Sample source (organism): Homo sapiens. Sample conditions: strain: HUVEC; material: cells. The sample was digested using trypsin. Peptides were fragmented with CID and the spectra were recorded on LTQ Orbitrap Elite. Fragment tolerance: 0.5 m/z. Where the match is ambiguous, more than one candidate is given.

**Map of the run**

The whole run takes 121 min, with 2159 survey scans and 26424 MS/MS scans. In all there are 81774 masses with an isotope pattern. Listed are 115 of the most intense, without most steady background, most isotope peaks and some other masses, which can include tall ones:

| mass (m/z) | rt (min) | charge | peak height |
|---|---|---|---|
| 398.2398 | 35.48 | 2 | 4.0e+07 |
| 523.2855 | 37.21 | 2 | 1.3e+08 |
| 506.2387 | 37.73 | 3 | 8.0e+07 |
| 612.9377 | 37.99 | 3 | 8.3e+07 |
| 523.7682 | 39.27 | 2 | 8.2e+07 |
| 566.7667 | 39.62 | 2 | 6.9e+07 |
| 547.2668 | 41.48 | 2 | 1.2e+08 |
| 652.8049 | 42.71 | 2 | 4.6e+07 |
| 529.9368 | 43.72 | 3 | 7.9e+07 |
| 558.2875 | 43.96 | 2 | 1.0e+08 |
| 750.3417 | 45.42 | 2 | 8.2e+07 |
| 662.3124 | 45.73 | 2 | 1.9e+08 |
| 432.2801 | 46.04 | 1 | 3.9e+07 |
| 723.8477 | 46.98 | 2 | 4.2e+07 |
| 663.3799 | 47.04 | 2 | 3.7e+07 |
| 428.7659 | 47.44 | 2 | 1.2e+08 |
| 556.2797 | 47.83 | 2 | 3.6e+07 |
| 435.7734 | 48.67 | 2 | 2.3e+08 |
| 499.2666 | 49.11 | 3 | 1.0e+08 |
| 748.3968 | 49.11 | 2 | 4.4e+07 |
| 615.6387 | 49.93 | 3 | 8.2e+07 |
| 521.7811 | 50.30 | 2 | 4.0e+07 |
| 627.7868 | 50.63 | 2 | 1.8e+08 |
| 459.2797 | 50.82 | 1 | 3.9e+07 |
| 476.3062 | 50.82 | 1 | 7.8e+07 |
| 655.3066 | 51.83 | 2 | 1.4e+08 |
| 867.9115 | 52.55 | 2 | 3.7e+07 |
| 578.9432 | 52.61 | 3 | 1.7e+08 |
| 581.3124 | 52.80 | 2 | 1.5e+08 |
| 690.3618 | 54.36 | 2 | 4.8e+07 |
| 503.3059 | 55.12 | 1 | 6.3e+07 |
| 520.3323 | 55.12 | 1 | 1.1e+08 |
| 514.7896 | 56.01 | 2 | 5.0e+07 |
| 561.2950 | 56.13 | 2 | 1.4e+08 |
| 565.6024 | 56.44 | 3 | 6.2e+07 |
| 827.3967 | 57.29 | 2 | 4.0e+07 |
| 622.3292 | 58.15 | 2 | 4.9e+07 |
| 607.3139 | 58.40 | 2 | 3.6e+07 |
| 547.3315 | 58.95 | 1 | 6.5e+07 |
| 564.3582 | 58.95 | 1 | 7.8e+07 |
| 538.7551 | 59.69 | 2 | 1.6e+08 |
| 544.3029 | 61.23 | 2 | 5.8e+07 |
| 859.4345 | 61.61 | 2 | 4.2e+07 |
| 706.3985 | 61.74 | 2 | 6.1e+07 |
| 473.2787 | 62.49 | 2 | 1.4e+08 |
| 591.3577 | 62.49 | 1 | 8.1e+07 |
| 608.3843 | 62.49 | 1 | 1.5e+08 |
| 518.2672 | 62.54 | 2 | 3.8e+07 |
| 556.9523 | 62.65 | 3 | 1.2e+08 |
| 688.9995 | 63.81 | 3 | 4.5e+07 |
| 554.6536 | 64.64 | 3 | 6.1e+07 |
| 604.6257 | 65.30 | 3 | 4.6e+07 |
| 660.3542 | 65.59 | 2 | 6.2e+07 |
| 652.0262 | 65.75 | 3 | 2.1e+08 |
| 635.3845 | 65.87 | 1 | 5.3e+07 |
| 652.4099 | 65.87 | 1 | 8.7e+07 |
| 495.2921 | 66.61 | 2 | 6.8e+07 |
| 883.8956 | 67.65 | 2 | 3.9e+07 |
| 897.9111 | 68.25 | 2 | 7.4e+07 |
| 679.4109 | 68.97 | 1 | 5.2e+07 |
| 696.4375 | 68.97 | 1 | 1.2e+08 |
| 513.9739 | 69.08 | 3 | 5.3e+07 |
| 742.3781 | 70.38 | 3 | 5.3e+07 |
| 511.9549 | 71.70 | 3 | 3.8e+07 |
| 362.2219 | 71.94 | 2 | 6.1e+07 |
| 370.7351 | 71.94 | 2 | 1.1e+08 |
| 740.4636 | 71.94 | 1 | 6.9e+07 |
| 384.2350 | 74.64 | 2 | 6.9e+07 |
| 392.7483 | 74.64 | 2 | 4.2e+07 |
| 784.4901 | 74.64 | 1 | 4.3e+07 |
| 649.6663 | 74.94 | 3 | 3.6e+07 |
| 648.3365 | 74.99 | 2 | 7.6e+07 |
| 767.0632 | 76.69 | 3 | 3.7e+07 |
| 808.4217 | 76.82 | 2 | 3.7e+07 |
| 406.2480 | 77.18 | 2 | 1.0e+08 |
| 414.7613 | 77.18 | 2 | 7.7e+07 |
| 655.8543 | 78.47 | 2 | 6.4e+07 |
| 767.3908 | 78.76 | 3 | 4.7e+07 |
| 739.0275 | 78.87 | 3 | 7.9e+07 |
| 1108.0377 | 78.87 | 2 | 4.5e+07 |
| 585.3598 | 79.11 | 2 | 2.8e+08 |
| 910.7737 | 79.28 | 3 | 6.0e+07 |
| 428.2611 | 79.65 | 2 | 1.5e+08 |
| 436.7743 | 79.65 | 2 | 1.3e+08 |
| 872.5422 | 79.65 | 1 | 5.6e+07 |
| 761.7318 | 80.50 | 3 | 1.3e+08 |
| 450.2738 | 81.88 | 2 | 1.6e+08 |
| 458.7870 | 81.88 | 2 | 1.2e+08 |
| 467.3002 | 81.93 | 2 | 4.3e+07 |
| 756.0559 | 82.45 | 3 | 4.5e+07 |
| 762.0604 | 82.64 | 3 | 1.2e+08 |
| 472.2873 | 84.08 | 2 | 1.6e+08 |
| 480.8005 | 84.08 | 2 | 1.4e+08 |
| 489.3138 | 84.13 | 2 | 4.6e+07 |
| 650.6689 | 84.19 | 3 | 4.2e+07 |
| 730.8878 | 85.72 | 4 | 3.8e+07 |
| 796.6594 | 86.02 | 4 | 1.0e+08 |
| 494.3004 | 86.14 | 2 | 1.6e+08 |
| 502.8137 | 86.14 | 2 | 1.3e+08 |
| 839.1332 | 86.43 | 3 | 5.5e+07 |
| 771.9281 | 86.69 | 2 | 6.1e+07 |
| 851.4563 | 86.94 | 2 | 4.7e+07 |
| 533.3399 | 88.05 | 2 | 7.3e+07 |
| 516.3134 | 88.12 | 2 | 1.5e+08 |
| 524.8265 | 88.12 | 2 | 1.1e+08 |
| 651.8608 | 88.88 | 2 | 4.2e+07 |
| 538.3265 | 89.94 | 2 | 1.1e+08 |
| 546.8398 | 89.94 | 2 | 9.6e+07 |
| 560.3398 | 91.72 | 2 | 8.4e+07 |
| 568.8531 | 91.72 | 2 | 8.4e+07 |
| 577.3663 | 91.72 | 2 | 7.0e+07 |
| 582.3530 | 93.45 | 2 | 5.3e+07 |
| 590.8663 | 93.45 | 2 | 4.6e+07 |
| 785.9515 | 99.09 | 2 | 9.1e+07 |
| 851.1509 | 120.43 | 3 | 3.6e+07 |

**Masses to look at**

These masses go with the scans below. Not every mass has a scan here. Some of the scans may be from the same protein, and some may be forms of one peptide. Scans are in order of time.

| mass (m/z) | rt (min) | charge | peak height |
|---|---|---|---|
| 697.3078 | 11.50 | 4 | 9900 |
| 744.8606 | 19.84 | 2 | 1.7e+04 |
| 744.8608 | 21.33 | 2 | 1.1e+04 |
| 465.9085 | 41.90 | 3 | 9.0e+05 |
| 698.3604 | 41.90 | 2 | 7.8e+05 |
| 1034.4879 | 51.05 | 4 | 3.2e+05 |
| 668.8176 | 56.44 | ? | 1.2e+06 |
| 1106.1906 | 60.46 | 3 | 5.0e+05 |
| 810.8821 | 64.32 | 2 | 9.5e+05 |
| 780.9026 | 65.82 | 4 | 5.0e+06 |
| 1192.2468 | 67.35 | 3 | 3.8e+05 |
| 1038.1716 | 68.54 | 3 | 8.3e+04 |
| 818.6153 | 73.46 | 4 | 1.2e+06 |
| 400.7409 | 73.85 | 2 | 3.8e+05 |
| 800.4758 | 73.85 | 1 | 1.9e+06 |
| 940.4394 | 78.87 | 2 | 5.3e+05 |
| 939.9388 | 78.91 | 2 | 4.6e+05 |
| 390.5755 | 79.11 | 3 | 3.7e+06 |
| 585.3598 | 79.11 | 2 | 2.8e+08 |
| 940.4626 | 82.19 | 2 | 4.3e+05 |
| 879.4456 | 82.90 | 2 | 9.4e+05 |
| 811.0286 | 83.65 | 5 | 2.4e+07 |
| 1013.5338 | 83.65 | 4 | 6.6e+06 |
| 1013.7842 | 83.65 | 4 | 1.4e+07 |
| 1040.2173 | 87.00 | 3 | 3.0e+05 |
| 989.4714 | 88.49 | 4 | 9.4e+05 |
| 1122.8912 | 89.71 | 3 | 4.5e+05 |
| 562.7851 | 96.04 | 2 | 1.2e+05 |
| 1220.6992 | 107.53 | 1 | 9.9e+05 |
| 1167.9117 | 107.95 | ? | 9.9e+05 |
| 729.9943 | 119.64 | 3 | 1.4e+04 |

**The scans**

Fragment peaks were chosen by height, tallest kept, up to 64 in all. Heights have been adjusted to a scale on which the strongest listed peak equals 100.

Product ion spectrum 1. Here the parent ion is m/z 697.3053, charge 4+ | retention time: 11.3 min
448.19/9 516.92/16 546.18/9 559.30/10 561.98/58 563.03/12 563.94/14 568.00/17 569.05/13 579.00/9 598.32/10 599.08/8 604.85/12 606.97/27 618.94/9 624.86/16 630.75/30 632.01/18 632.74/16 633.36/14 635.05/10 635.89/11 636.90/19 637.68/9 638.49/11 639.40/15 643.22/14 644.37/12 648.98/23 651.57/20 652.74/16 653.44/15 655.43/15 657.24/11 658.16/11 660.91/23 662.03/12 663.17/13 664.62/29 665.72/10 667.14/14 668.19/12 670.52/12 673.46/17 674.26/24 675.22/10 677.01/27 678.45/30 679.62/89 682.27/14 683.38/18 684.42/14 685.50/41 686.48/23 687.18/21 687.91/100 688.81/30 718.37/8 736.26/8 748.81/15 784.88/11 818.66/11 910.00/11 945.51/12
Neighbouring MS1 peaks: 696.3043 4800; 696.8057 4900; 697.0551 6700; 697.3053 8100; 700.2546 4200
Peaks accounted for: 679.62: y(12)(2+)
Putative peptide: GSLDSDNDDEKDHQHSLNATHHADK
Certainty: 0.90
Source protein: Isoform 5 of Electrogenic sodium bicarbonate cotransporter 1 (SLC4A4, Q9Y6R1-5)

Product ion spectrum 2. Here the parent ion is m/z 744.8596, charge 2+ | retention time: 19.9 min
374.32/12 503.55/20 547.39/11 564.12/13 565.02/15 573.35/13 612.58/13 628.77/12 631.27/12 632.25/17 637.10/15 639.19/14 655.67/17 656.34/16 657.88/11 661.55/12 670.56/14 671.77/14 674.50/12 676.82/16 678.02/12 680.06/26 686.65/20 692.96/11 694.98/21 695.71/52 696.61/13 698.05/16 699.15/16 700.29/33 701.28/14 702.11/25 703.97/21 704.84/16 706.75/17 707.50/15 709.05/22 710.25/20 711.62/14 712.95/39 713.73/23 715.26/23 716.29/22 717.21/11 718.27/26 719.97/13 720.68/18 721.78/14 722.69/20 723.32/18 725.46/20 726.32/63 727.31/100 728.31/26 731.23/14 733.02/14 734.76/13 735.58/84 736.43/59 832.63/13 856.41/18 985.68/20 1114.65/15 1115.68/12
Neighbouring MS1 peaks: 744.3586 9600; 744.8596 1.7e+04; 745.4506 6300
Peaks accounted for: 374.32: y(3), 632.25: y(5) or b(7), 735.58: precursor-H2O(2+)
Putative peptide: TEGCGSPKPEEAKR
Certainty: 0.60
Runners-up: RQLEEAEEEAQR with an M+1 precursor 0.05; anything else 0.35
More than one peptide fits the precursor and some of the fragments.
Source protein: Transcription elongation regulator 1-like protein (TCERG1L, Q5VWI1), if the peptide is right

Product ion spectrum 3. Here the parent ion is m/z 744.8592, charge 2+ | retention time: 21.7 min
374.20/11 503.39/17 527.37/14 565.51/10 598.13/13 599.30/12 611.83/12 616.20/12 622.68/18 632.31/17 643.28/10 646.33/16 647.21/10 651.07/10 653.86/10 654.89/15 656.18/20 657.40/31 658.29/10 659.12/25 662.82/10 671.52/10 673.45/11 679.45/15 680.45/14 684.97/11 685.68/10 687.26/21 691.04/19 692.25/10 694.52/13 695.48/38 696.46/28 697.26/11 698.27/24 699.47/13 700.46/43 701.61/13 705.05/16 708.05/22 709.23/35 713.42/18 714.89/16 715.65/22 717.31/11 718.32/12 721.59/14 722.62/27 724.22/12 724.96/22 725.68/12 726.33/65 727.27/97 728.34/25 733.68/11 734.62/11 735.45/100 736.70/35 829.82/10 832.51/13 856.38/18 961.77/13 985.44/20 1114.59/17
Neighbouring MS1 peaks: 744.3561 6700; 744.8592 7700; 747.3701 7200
Peaks accounted for: 374.20: y(3), 503.39: y(4), 632.31: y(5), 832.51: y(7), 527.37: b(4), 656.18: b(5), 727.27: b(6), 856.38: b(7), 985.44: b(8), 1114.59: b(9), 709.23: b(6)-H2O, 657.40: b(11)(2+) or y(11)-H2O(2+), 735.45: precursor-H2O(2+), 728.34: b(6) 13C
Putative peptide: RQLEEAEEEAQR with an M+1 precursor
Certainty: 0.80
Runners-up: anything else 0.20
Source protein: Myosin-9 (MYH9, P35579), if the peptide is right

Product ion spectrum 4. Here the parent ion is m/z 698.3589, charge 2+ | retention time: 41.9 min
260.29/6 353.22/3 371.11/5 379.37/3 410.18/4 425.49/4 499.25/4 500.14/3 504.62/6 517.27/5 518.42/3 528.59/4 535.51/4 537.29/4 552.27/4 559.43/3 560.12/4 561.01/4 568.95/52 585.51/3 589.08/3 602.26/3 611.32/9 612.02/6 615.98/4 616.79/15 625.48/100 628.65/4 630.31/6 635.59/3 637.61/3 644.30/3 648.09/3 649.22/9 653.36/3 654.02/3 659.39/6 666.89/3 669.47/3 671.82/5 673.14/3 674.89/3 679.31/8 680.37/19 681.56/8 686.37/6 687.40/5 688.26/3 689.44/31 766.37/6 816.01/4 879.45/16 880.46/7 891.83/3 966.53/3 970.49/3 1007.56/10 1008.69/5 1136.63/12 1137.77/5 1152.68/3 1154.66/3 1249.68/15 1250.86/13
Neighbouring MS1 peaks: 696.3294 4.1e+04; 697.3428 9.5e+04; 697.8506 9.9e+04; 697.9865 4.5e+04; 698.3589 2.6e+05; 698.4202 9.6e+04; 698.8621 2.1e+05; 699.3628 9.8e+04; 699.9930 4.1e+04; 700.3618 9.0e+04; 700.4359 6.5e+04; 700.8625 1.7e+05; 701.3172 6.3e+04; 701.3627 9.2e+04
Peaks accounted for: 260.29: y(2), 517.27: y(4), 630.31: y(5), 1154.66: y(9), 379.37: b(3), 766.37: b(6), 879.45: b(7), 1007.56: b(8), 1136.63: b(9), 1249.68: b(10), 499.25: y(4)-H2O, 568.95: b(9)(2+) or y(9)-H2O(2+), 616.79: b(10)-NH3(2+) or b(10)-H2O(2+), 625.48: b(10)(2+) or y(10)-H2O(2+), 689.44: precursor-H2O(2+), 880.46: b(7) 13C, 1008.69: b(8) 13C, 1137.77: b(9) 13C, 1250.86: b(10) 13C
Putative peptide: KLHEEEIQELQ
Certainty: 0.99
Source protein: Vimentin (VIM, P08670)

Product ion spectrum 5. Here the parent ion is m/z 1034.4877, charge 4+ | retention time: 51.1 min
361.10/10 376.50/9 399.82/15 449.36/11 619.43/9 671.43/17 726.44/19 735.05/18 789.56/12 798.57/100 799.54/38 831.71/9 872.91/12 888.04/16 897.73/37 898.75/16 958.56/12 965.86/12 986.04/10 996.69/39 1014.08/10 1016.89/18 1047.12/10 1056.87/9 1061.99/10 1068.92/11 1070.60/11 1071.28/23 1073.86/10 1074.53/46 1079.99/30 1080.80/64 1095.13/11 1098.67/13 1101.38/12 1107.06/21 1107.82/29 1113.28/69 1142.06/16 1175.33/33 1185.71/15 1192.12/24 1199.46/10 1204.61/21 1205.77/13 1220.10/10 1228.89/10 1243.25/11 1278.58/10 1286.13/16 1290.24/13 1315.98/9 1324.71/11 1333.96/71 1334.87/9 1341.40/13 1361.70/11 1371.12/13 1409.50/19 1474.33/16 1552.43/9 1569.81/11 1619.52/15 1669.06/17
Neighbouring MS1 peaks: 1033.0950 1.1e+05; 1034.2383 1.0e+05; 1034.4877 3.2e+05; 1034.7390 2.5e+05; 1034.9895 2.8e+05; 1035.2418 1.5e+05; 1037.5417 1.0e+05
Peaks accounted for: 798.57: y(7), 399.82: y(7)(2+), 897.73: y(8), 449.36: y(8)(2+), 996.69: y(9), 735.05: y(15)(2+), 1228.89: y(23)(2+), 1333.96: b(22)(2+), 1569.81: b(28)(2+), 1619.52: b(29)(2+), 1669.06: b(30)(2+), 1113.28: b(30)(3+), 1047.12: b(28)(3+) or y(20)-H2O(2+), 799.54: y(7) 13C, 898.75: y(8) 13C
Putative peptide: YEVSKSENENQEQIEESKEQQEPSSGGSVVPTVQEPK with an M+1 precursor
Certainty: 0.45
Runners-up: anything else 0.55
Source protein: Protein disulfide-isomerase TMX3 (TMX3, Q96JJ7), if the peptide is right

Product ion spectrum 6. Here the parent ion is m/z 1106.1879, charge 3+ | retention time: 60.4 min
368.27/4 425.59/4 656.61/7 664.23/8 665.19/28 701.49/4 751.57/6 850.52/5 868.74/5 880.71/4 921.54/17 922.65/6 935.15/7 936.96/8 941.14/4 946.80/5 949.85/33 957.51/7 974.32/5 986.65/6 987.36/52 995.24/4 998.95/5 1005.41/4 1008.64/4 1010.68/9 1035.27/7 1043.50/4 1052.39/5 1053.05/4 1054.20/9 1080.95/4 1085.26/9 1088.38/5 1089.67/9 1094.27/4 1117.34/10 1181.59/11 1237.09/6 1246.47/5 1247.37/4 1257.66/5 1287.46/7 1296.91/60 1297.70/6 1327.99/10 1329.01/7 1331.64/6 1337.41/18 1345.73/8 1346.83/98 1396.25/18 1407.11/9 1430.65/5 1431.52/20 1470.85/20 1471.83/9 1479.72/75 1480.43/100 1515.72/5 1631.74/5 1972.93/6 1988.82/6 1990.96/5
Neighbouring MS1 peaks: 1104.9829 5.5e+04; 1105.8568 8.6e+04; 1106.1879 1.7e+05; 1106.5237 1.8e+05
Peaks accounted for: -
Putative peptide: unknown

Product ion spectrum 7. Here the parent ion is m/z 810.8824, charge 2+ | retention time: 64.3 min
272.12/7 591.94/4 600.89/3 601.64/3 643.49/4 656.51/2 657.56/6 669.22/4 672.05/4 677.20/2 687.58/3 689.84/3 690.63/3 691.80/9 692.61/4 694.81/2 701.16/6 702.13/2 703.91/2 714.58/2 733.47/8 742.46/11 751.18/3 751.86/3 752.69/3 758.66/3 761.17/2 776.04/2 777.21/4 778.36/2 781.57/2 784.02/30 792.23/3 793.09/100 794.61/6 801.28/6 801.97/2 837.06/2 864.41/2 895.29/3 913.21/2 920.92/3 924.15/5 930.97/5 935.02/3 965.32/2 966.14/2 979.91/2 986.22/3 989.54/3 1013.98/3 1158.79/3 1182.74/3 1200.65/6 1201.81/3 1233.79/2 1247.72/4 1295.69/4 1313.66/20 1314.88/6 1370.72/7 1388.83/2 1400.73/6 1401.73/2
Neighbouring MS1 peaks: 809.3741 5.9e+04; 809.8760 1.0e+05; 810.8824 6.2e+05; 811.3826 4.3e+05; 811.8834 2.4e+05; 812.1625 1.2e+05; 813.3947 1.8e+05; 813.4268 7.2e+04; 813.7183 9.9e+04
Peaks accounted for: 1247.72: y(11), 689.84: y(12)(2+), 1200.65: b(10), 1313.66: b(11), 1400.73: b(12), 1295.69: b(11)-H2O, 691.80: b(12)-H2O(2+), 742.46: b(13)-H2O(2+), 801.97: precursor-H2O(2+), 1201.81: b(10) 13C, 1401.73: b(12) 13C
Putative peptide: ELMGPWNKDEISTT
Certainty: 0.99
Source protein: Plasminogen activator inhibitor 1 (SERPINE1, P05121)

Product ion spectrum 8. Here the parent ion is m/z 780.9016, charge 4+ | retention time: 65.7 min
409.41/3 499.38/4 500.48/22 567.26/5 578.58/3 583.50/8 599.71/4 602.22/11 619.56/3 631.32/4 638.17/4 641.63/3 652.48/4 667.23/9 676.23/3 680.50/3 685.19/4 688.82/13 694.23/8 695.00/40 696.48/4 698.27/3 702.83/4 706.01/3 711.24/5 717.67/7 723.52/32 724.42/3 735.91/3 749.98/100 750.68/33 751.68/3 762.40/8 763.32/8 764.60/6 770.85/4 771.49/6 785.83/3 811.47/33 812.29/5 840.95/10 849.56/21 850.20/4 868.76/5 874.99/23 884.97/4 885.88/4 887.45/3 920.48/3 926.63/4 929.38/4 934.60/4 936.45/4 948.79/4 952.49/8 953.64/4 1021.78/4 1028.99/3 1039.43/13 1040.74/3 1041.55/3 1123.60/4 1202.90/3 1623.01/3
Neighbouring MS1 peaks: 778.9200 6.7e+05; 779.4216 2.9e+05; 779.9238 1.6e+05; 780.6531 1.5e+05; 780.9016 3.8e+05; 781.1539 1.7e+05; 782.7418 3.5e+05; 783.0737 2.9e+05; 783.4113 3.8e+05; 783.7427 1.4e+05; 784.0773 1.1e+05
Peaks accounted for: 583.50: y(5), 602.22: y(11)(2+), 749.98: y(14)(2+), 849.56: y(16)(2+), 884.97: y(17)(2+), 723.52: y(21)(3+), 499.38: b(6), 952.49: b(11), 1039.43: b(12), 811.47: b(18)(2+), 688.82: y(20)-H2O(3+) or y(20)-NH3(3+), 953.64: b(11) 13C
Putative peptide: VASGPSPGEGISPQSAQAPQAPGDNHVVPVLR with an M+1 precursor
Certainty: 0.85
Runners-up: anything else 0.15
Source protein: Major vault protein (MVP, Q14764)

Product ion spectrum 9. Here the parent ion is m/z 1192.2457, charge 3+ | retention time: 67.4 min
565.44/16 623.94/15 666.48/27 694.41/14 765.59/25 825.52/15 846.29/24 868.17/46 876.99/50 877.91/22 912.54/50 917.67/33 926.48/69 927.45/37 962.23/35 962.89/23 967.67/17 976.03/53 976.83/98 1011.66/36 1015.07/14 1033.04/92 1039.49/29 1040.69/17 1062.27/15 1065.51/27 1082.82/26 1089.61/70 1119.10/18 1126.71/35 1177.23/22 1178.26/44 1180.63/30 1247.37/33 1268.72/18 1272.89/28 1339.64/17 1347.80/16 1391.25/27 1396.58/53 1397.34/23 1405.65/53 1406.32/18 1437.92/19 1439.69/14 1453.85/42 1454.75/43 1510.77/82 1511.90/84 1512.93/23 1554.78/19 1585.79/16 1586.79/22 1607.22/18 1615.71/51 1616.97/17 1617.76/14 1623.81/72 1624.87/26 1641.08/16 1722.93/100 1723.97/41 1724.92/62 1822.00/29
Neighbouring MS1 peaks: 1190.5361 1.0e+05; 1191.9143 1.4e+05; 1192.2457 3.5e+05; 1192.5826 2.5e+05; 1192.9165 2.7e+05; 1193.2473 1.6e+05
Peaks accounted for: 565.44: y(5), 666.48: y(6), 765.59: y(7), 1011.66: y(9), 1082.82: y(10), 1339.64: y(12), 1396.58: y(13), 1453.85: y(14), 1510.77: y(15), 1623.81: y(16), 1722.93: y(17), 1822.00: y(18), 1119.10: y(21)(2+), 1039.49: b(10), 1126.71: b(11), 1615.71: b(15), 876.99: b(16)(2+), 976.03: b(18)(2+), 1089.61: b(21)(2+), 1347.80: b(26)(2+), 1405.65: b(27)(2+), 1454.75: b(28)(2+), 917.67: b(17)-H2O(2+), 1641.08: b(32)-H2O(2+), 926.48: b(9) or b(17)(2+), 1065.51: y(10)-NH3 or b(31)-H2O(3+), 1511.90: y(15) 13C, 1624.87: y(16) 13C, 1723.97: y(17) 13C
Putative peptide: TERPVNSAALSPNYDHVVLGGGQEAMDVTTTSTR with an M+1 precursor
Certainty: 0.50
Runners-up: TERPVNSAALSPN[Deamidated]YDHVVLGGGQEAMDVTTTSTR 0.30; anything else 0.20
Deamidation and a 13C precursor both add about 1 Da.
Source protein: Eukaryotic translation initiation factor 3 subunit I (EIF3I, Q13347), if the peptide is right

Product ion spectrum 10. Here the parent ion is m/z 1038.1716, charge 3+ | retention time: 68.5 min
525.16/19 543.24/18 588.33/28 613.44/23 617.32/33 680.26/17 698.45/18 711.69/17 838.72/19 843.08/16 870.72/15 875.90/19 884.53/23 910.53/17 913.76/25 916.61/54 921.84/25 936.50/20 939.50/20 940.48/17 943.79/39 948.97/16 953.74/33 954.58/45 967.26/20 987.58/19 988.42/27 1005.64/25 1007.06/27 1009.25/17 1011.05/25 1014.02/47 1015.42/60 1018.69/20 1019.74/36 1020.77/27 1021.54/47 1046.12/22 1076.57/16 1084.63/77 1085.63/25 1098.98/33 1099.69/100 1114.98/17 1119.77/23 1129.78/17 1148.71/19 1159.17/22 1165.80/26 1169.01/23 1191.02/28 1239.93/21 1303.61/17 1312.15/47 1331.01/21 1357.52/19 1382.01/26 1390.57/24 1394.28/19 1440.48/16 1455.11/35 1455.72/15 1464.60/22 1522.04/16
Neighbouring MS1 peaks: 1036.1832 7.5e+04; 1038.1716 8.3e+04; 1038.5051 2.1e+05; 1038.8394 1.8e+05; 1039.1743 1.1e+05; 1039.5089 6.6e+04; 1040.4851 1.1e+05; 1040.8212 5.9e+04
Peaks accounted for: 987.58: y(11), 1084.63: y(12), 921.84: y(21)(2+), 1098.98: y(24)(2+), 1312.15: y(28)(2+), 916.61: b(9), 1015.42: b(21)(2+), 1455.11: b(31)(2+), 698.45: b(7)-H2O, 1148.71: y(25)(2+) or b(24)(2+), 1085.63: y(12) 13C
Putative peptide: VAGYVPETVPEETGPEAGSSAPGIGGAAEEVGK
Certainty: 0.90
Source protein: FYVE, RhoGEF and PH domain-containing protein 5 (FGD5, Q6ZNL6)

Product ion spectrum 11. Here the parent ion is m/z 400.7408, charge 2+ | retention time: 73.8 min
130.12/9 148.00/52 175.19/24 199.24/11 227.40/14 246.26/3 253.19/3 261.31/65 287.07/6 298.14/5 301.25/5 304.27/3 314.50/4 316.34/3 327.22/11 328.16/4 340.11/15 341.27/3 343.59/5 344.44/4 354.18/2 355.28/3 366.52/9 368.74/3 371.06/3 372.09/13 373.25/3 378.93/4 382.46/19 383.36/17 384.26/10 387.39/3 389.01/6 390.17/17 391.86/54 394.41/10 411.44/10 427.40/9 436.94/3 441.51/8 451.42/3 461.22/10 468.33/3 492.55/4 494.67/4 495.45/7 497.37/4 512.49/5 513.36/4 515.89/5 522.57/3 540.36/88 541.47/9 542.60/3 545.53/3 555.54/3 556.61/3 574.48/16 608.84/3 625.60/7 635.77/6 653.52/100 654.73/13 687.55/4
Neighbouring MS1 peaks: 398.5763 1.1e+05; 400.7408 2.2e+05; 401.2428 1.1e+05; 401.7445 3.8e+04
Peaks accounted for: 148.00: y(1), 261.31: y(2), 390.17: y(3), 461.22: y(4), 574.48: y(5), 687.55: y(6), 227.40: b(2), 340.11: b(3), 411.44: b(4), 540.36: b(5), 653.52: b(6), 130.12: y(1)-H2O, 199.24: a(2), 391.86: precursor-H2O(2+), 541.47: b(5) 13C
Putative peptide: ILLAELE
Certainty: 0.98
Source protein: Vimentin (VIM, P08670) (or a close relative)

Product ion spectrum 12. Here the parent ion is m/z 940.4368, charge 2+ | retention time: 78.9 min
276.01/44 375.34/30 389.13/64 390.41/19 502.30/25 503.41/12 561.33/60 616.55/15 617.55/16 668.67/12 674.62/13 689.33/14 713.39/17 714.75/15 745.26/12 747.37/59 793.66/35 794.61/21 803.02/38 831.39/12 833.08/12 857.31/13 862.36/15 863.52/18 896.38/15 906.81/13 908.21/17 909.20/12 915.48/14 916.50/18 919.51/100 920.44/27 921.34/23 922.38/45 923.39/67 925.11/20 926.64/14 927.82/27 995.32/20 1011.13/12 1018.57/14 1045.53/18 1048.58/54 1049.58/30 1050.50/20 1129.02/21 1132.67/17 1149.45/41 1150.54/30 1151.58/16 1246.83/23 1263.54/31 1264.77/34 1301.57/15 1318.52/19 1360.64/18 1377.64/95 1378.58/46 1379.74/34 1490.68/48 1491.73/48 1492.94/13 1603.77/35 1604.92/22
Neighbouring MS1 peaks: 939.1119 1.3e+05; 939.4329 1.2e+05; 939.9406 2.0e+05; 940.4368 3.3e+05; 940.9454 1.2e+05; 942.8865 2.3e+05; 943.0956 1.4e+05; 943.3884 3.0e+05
Peaks accounted for: 375.34: y(3), 561.33: y(4), 747.37: y(5), 862.36: y(6), 919.51: y(7), 1048.58: y(8), 1149.45: y(9), 1263.54: y(10), 1377.64: y(11), 689.33: y(11)(2+), 1490.68: y(12), 1603.77: y(13), 276.01: b(2), 389.13: b(3), 502.30: b(4), 831.39: b(7), 1132.67: b(10), 1318.52: b(11), 1360.64: y(11)-NH3, 713.39: b(6)-NH3, 1301.57: b(11)-NH3, 920.44: y(7) 13C, 1049.58: y(8) 13C, 1150.54: y(9) 13C, 1378.58: y(11) 13C, 1491.73: y(12) 13C, 1604.92: y(13) 13C
Putative peptide: FQIINNTEGDWWEAR with an M+1 precursor
Certainty: 0.80
Runners-up: anything else 0.20
Source protein: Tyrosine-protein kinase Yes (YES1, P07947), if the peptide is right

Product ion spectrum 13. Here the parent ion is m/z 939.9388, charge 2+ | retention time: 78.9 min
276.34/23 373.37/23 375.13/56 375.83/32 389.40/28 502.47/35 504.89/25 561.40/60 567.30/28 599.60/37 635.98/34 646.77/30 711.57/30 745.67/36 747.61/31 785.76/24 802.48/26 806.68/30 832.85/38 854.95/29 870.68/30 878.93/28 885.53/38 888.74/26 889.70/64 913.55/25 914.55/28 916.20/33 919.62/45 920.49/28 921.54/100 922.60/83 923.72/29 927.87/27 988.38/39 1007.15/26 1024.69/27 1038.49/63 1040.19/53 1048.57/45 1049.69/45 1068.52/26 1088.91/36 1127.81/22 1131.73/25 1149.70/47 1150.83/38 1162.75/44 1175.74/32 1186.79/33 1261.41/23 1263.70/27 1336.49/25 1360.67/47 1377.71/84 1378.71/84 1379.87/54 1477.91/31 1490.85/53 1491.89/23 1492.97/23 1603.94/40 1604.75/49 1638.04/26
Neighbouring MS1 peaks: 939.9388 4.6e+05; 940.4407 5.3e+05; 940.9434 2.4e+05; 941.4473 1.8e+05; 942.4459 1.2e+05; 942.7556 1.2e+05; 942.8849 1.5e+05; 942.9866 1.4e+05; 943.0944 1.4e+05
Peaks accounted for: 561.40: y(4), 747.61: y(5), 919.62: y(7), 1048.57: y(8), 1149.70: y(9), 1263.70: y(10), 1377.71: y(11), 1490.85: y(12), 1603.94: y(13), 802.48: y(13)(2+), 276.34: b(2), 389.40: b(3), 502.47: b(4), 920.49: y(7) 13C, 1150.83: y(9) 13C, 1378.71: y(11) 13C, 1491.89: y(12) 13C, 1604.75: y(13) 13C
Putative peptide: FQIINNTEGDWWEAR
Certainty: 0.99
Source protein: Tyrosine-protein kinase Yes (YES1, P07947)

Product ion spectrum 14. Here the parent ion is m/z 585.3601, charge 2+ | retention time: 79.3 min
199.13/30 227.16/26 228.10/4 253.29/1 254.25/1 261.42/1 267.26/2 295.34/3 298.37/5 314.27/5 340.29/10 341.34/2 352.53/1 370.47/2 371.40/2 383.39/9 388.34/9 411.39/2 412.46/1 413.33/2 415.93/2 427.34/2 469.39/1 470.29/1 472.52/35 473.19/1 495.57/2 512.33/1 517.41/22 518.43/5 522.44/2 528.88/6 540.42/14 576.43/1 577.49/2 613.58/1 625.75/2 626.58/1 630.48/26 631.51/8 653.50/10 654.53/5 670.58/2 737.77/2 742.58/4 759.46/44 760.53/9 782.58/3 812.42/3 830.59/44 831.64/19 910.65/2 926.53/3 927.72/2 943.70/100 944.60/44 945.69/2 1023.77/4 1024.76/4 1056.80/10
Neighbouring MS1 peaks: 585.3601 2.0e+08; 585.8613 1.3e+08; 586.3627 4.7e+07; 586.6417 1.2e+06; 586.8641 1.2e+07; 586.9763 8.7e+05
Compared with scan 11, the neutral mass is about 369.24 Da heavier. Recurring here: scan 11's b(2), b(3), b(5) and b(6). Shifted by that mass: scan 11's y(1) to 517.41 (y(4) here), y(2) to 630.48 (y(5) here), y(3) to 759.46 (y(6) here), y(4) to 830.59 (y(7) here), y(5) to 943.70 (y(8) here).
Peaks accounted for: 388.34: y(3), 517.41: y(4), 630.48: y(5), 759.46: y(6), 830.59: y(7), 415.93: y(7)(2+), 943.70: y(8), 472.52: y(8)(2+), 1056.80: y(9), 528.88: y(9)(2+), 227.16: b(2), 340.29: b(3), 540.42: b(5), 653.50: b(6), 782.58: b(7), 910.65: b(8), 1023.77: b(9), 742.58: y(6)-NH3, 926.53: y(8)-NH3, 522.44: b(5)-H2O, 199.13: a(2), 383.39: a(4), 518.43: y(4) 13C, 631.51: y(5) 13C, 654.53: b(6) 13C, 760.53: y(6) 13C, 831.64: y(7) 13C, 927.72: y(8)-NH3 13C, 944.60: y(8) 13C
Putative peptide: ILLAELEQLK
Certainty: 0.99
Source protein: Vimentin (VIM, P08670)

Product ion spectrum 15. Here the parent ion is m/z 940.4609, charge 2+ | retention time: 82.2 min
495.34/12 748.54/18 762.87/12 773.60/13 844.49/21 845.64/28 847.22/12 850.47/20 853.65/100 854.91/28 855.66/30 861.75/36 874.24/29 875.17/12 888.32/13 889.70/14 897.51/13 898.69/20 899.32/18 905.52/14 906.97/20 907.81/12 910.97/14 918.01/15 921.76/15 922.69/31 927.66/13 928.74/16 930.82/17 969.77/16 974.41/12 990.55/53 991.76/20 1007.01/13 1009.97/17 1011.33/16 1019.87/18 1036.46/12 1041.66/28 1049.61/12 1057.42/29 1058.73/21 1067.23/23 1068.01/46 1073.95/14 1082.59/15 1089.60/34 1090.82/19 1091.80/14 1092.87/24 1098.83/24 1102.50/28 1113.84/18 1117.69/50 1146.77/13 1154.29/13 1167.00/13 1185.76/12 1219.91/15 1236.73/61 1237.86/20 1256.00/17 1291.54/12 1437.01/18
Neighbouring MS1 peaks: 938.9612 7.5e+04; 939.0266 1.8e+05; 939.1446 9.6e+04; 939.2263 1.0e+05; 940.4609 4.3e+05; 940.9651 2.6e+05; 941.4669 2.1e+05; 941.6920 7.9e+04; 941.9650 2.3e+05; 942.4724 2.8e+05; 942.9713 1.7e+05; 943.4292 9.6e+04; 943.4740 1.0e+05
Peaks accounted for: 748.54: y(6), 861.75: y(7), 990.55: y(8), 1089.60: y(9), 1236.73: y(10), 853.65: y(15)(2+), 844.49: y(7)-NH3 or y(15)-H2O(2+), 1237.86: y(10) 13C
Putative peptide: SSPATSLFVELDEEEVK
Certainty: 0.90
Source protein: Bcl-2-like protein 13 (BCL2L13, Q9BXK5)

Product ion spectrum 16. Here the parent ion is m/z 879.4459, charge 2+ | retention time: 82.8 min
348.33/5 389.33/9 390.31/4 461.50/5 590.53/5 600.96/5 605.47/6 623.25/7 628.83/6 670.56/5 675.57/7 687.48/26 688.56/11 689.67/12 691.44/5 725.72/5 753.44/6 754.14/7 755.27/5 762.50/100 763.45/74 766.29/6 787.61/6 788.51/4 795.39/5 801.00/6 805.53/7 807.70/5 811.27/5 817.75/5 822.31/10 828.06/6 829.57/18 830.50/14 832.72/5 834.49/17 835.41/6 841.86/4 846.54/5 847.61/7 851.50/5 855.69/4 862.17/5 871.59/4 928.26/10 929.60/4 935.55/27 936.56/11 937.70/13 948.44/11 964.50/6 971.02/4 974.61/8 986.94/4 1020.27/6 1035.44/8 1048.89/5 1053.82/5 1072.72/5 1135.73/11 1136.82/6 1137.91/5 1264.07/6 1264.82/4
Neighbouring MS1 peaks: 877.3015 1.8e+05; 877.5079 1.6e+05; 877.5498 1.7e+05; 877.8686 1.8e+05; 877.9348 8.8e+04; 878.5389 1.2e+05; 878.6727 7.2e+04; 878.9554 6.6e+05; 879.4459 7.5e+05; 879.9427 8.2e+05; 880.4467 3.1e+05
Peaks accounted for: 348.33: y(3), 461.50: y(4), 590.53: y(5), 687.48: y(6), 834.49: y(7), 935.55: y(8), 1135.73: y(10), 762.50: y(13)(2+), 605.47: b(5)-H2O, 805.53: b(7)-H2O, 688.56: y(6) 13C, 835.41: y(7) 13C, 936.56: y(8) 13C, 1136.82: y(10) 13C
Putative peptide: SFPYQSITFPELSNK
Certainty: 0.90
Source protein: Beta-hexosaminidase subunit beta (HEXB, P07686)

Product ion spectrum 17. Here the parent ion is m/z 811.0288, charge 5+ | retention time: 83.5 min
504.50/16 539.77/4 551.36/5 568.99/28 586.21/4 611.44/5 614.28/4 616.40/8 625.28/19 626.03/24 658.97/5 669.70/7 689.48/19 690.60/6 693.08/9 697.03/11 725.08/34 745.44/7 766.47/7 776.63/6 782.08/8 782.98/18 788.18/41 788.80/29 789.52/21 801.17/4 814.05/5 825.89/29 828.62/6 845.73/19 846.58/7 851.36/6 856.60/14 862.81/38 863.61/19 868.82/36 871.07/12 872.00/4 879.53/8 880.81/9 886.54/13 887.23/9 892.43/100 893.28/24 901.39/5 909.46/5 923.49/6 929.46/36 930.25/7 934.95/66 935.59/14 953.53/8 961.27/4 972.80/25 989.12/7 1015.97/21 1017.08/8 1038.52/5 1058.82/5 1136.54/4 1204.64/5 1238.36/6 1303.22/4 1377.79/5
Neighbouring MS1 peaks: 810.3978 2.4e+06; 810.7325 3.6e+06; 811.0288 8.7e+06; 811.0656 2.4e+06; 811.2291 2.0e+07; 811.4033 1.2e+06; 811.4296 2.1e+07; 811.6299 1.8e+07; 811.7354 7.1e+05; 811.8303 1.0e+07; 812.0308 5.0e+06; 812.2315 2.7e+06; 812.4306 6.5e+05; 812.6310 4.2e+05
Against scan 4, this peptide measures about 2655.40 Da heavier. Shared peaks include that scan's b(6), b(7) and b(9).
Peaks accounted for: 856.60: y(8), 693.08: y(13)(2+), 871.07: y(16)(2+), 989.12: y(18)(2+), 788.18: y(21)(3+), 1238.36: y(22)(2+), 825.89: y(22)(3+), 868.82: y(23)(3+), 892.43: y(24)(3+), 934.95: y(25)(3+), 972.80: y(26)(3+), 766.47: b(6), 879.53: b(7), 504.50: b(8)(2+), 1136.54: b(9), 568.99: b(9)(2+), 625.28: b(10)(2+), 1377.79: b(11), 689.48: b(11)(2+), 725.08: b(12)(2+), 909.46: b(15)(2+), 845.73: b(14)(2+) or b(21)-H2O(3+)
Putative peptide: KLHEEEIQELQAQIQEQHVQIDVDVSKPDLTAALR
Certainty: 0.99
Source protein: Vimentin (VIM, P08670)

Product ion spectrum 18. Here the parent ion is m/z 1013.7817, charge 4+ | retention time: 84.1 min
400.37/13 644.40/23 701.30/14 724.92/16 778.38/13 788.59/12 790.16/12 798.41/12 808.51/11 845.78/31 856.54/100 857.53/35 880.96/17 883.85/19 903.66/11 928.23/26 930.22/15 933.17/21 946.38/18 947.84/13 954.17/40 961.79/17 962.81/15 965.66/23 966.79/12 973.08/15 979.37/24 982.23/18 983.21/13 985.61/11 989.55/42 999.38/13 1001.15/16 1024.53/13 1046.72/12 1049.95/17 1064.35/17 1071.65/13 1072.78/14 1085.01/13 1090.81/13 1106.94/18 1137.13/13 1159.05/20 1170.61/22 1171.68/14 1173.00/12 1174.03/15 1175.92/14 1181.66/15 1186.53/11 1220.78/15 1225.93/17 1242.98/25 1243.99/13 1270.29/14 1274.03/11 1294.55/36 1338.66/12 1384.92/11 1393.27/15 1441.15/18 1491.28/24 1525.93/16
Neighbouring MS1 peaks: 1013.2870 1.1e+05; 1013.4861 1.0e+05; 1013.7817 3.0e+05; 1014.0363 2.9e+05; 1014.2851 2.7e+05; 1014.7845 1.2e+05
Peaks accounted for: 644.40: y(6), 856.54: y(8), 1071.65: y(10), 1170.61: y(11), 1384.92: y(13), 1181.66: y(21)(2+), 724.92: b(12)(2+), 845.78: b(14)(2+), 1106.94: b(18)(2+), 1441.15: b(24)(2+), 857.53: y(8) 13C, 1171.68: y(11) 13C
Putative peptide: KLHEEEIQELQAQIQEQHVQIDVDVSKPDLTAALR with an M+1 precursor
Certainty: 0.55
Runners-up: KLHEEEIQELQAQIQEQHVQ[Deamidated]IDVDVSKPDLTAALR 0.10; KLHEEEIQELQAQ[Deamidated]IQEQHVQIDVDVSKPDLTAALR 0.05; anything else 0.30
Source protein: Vimentin (VIM, P08670), if the peptide is right

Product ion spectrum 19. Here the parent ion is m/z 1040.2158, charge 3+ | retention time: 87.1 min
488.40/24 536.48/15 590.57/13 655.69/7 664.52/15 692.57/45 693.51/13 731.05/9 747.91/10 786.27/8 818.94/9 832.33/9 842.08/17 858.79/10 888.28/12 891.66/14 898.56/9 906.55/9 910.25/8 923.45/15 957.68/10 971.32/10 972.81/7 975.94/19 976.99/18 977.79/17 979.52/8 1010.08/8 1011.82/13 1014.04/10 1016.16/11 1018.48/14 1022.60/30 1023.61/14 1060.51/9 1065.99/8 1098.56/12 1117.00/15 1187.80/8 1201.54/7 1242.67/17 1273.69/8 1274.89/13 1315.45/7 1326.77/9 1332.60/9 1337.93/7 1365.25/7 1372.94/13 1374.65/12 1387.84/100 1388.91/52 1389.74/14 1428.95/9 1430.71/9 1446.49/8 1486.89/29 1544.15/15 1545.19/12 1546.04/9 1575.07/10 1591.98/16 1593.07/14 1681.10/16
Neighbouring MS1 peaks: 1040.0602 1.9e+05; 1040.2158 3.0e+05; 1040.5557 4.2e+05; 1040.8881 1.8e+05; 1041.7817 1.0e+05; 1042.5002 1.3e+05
Peaks accounted for: 1187.80: y(10), 1274.89: y(11), 1098.56: y(20)(2+), 1374.65: y(25)(2+), 923.45: b(8), 1486.89: b(27)(2+), 957.68: y(17)(2+) or b(18)-H2O(2+)
Putative peptide: LQEQHLSSPQGVQLDIASQ[Deamidated]SLDQEILLK
Certainty: 0.25
Runners-up: LQEQHLSSPQGVQ[Deamidated]LDIASQSLDQEILLK 0.20; LQEQHLSSPQGVQLDIASQSLDQ[Deamidated]EILLK 0.05; LQEQHLSSPQ[Deamidated]GVQLDIASQSLDQEILLK 0.05; anything else 0.45
The peaks do not settle the modification site.
Source protein: Bcl-2-like protein 13 (BCL2L13, Q9BXK5), if the peptide is right

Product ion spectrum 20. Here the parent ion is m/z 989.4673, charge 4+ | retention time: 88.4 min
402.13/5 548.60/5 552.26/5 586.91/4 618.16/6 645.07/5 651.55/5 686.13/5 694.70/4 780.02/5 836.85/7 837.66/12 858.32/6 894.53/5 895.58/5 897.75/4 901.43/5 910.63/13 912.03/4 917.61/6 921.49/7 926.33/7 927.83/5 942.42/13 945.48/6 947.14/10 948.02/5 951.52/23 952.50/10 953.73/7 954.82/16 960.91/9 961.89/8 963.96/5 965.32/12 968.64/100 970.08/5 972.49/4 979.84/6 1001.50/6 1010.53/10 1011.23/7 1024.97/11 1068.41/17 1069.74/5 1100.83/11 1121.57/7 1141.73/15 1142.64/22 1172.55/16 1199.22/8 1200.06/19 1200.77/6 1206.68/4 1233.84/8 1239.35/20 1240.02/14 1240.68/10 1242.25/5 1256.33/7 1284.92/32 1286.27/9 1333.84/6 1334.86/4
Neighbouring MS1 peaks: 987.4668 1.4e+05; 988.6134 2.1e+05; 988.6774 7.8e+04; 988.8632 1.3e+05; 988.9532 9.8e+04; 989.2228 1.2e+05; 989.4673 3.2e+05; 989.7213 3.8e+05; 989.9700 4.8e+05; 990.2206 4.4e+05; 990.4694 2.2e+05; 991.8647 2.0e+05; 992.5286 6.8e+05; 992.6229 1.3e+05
Peaks accounted for: -
Putative peptide: no confident match

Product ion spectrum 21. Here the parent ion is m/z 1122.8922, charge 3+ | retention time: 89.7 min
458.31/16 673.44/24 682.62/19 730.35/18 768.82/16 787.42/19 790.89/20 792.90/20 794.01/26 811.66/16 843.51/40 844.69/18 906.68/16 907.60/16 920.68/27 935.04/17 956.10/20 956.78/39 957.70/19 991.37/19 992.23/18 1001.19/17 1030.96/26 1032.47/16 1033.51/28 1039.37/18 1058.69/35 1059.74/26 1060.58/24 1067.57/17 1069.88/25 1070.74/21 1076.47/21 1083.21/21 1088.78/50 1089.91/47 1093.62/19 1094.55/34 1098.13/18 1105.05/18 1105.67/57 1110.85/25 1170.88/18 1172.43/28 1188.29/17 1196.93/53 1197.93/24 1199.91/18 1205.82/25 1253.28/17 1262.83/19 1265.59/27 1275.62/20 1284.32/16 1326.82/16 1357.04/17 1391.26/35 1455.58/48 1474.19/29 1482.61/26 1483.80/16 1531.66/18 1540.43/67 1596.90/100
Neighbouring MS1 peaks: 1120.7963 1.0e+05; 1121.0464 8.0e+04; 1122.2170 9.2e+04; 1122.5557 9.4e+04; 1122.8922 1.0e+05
Peaks accounted for: 458.31: y(4), 843.51: y(7), 1069.88: y(9), 1170.88: y(10), 1094.55: b(10), 1262.83: b(24)(2+), 1391.26: b(26)(2+), 1455.58: b(27)(2+), 1540.43: b(29)(2+), 1596.90: b(30)(2+), 1076.47: b(10)-H2O, 1033.51: b(20)-H2O(2+), 956.78: y(8) or b(18)(2+), 844.69: y(7) 13C, 1070.74: y(9) 13C
Putative peptide: LCQPEGIHICDGTEAENTATLTLLEQQGLIR
Certainty: 0.90
Source protein: Phosphoenolpyruvate carboxykinase [GTP], mitochondrial (PCK2, Q16822)

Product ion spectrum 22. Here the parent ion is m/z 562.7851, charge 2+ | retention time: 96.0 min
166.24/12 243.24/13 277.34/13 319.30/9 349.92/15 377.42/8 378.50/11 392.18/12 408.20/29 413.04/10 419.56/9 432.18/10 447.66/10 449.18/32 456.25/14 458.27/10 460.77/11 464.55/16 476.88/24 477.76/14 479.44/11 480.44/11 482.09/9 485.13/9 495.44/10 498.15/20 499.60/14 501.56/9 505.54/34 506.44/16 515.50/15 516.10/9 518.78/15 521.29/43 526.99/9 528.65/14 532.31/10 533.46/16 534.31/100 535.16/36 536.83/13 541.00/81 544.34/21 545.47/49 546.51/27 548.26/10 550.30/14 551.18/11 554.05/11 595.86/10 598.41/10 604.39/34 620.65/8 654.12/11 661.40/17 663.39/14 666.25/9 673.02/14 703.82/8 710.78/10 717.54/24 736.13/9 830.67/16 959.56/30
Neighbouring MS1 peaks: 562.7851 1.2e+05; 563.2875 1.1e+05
Peaks accounted for: 166.24: y(1), 408.20: y(3), 521.29: y(4), 620.65: y(5), 505.54: b(4), 604.39: b(5), 717.54: b(6), 830.67: b(7), 959.56: b(8), 554.05: precursor-H2O(2+), 506.44: b(4) 13C
Putative peptide: DQNFVILEF
Certainty: 0.95
Source protein: Platelet endothelial cell adhesion molecule (PECAM1, P16284)

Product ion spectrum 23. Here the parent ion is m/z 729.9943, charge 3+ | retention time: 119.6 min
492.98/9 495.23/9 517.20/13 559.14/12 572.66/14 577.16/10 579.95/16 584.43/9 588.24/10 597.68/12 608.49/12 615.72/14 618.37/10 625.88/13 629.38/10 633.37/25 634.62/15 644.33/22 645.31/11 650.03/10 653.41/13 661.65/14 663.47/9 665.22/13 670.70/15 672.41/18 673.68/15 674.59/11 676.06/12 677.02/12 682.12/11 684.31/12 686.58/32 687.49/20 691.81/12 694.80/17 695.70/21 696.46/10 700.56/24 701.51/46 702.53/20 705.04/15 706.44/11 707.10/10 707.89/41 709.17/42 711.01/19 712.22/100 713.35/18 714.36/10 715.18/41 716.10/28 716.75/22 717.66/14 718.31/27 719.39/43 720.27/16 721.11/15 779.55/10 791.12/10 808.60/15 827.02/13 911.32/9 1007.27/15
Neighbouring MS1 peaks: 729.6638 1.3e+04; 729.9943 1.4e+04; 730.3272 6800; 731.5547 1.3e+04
Peaks accounted for: 686.58: y(8), 608.49: y(15)(2+)
Putative peptide: AAEEARESEAPGGGCSSGGAAPAR
Certainty: 0.90
Source protein: Sodium- and chloride-dependent GABA transporter 3 (SLC6A11, P48066)

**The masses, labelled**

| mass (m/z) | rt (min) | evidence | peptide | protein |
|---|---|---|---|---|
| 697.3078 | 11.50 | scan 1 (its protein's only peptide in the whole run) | GSLDSDNDDEKDHQHSLNATHHADK | SLC4A4 (rests on one peptide) |
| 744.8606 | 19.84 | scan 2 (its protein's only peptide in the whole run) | TEGCGSPKPEEAKR (uncertain) | TCERG1L, if the peptide is right (rests on one peptide) |
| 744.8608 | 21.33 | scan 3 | RQLEEAEEEAQR with an M+1 precursor (uncertain) | MYH9, if the peptide is right |
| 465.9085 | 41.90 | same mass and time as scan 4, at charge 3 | KLHEEEIQELQ | VIM |
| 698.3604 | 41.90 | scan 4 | KLHEEEIQELQ | VIM |
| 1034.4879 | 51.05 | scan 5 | YEVSKSENENQEQIEESKEQQEPSSGGSVVPTVQEPK with an M+1 precursor (only a guess) | TMX3, if the peptide is right |
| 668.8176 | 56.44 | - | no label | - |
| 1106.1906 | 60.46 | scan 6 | no label | - |
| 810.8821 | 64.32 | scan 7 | ELMGPWNKDEISTT | SERPINE1 |
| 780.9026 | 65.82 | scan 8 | VASGPSPGEGISPQSAQAPQAPGDNHVVPVLR with an M+1 precursor | MVP |
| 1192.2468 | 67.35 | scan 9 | TERPVNSAALSPNYDHVVLGGGQEAMDVTTTSTR with an M+1 precursor (only a guess) | EIF3I, if the peptide is right |
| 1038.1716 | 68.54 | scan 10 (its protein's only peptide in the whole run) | VAGYVPETVPEETGPEAGSSAPGIGGAAEEVGK | FGD5 (rests on one peptide) |
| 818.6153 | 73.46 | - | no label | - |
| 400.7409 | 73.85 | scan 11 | ILLAELE | VIM (or a close relative) |
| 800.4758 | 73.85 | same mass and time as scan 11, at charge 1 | ILLAELE | VIM (or a close relative) |
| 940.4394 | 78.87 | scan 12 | FQIINNTEGDWWEAR with an M+1 precursor (uncertain) | YES1, if the peptide is right |
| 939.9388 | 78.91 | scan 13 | FQIINNTEGDWWEAR | YES1 |
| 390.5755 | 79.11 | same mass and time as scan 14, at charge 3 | ILLAELEQLK | VIM |
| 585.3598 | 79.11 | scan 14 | ILLAELEQLK | VIM |
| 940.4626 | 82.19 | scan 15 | SSPATSLFVELDEEEVK | BCL2L13 |
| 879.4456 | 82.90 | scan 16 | SFPYQSITFPELSNK | HEXB |
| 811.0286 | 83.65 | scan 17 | KLHEEEIQELQAQIQEQHVQIDVDVSKPDLTAALR | VIM |
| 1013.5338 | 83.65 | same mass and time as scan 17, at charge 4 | KLHEEEIQELQAQIQEQHVQIDVDVSKPDLTAALR | VIM |
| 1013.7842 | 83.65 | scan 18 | KLHEEEIQELQAQIQEQHVQIDVDVSKPDLTAALR with an M+1 precursor (uncertain) | VIM, if the peptide is right |
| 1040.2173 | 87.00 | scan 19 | LQEQHLSSPQGVQLDIASQ[Deamidated]SLDQEILLK (only a guess) | BCL2L13, if the peptide is right |
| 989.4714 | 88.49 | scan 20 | no label | - |
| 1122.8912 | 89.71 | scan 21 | LCQPEGIHICDGTEAENTATLTLLEQQGLIR | PCK2 |
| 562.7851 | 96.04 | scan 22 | DQNFVILEF | PECAM1 |
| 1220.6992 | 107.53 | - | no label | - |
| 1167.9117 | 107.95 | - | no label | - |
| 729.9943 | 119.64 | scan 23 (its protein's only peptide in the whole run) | AAEEARESEAPGGGCSSGGAAPAR | SLC6A11 (rests on one peptide) |

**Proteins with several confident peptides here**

- Scans 4, 11, 14 and 17: 4 peptides of Vimentin (VIM, P08670). These scans cover residues 130-139 and 236-270 of its 466 residues. 1 of the peptides could also come from a close relative. Scan 18 may belong here too.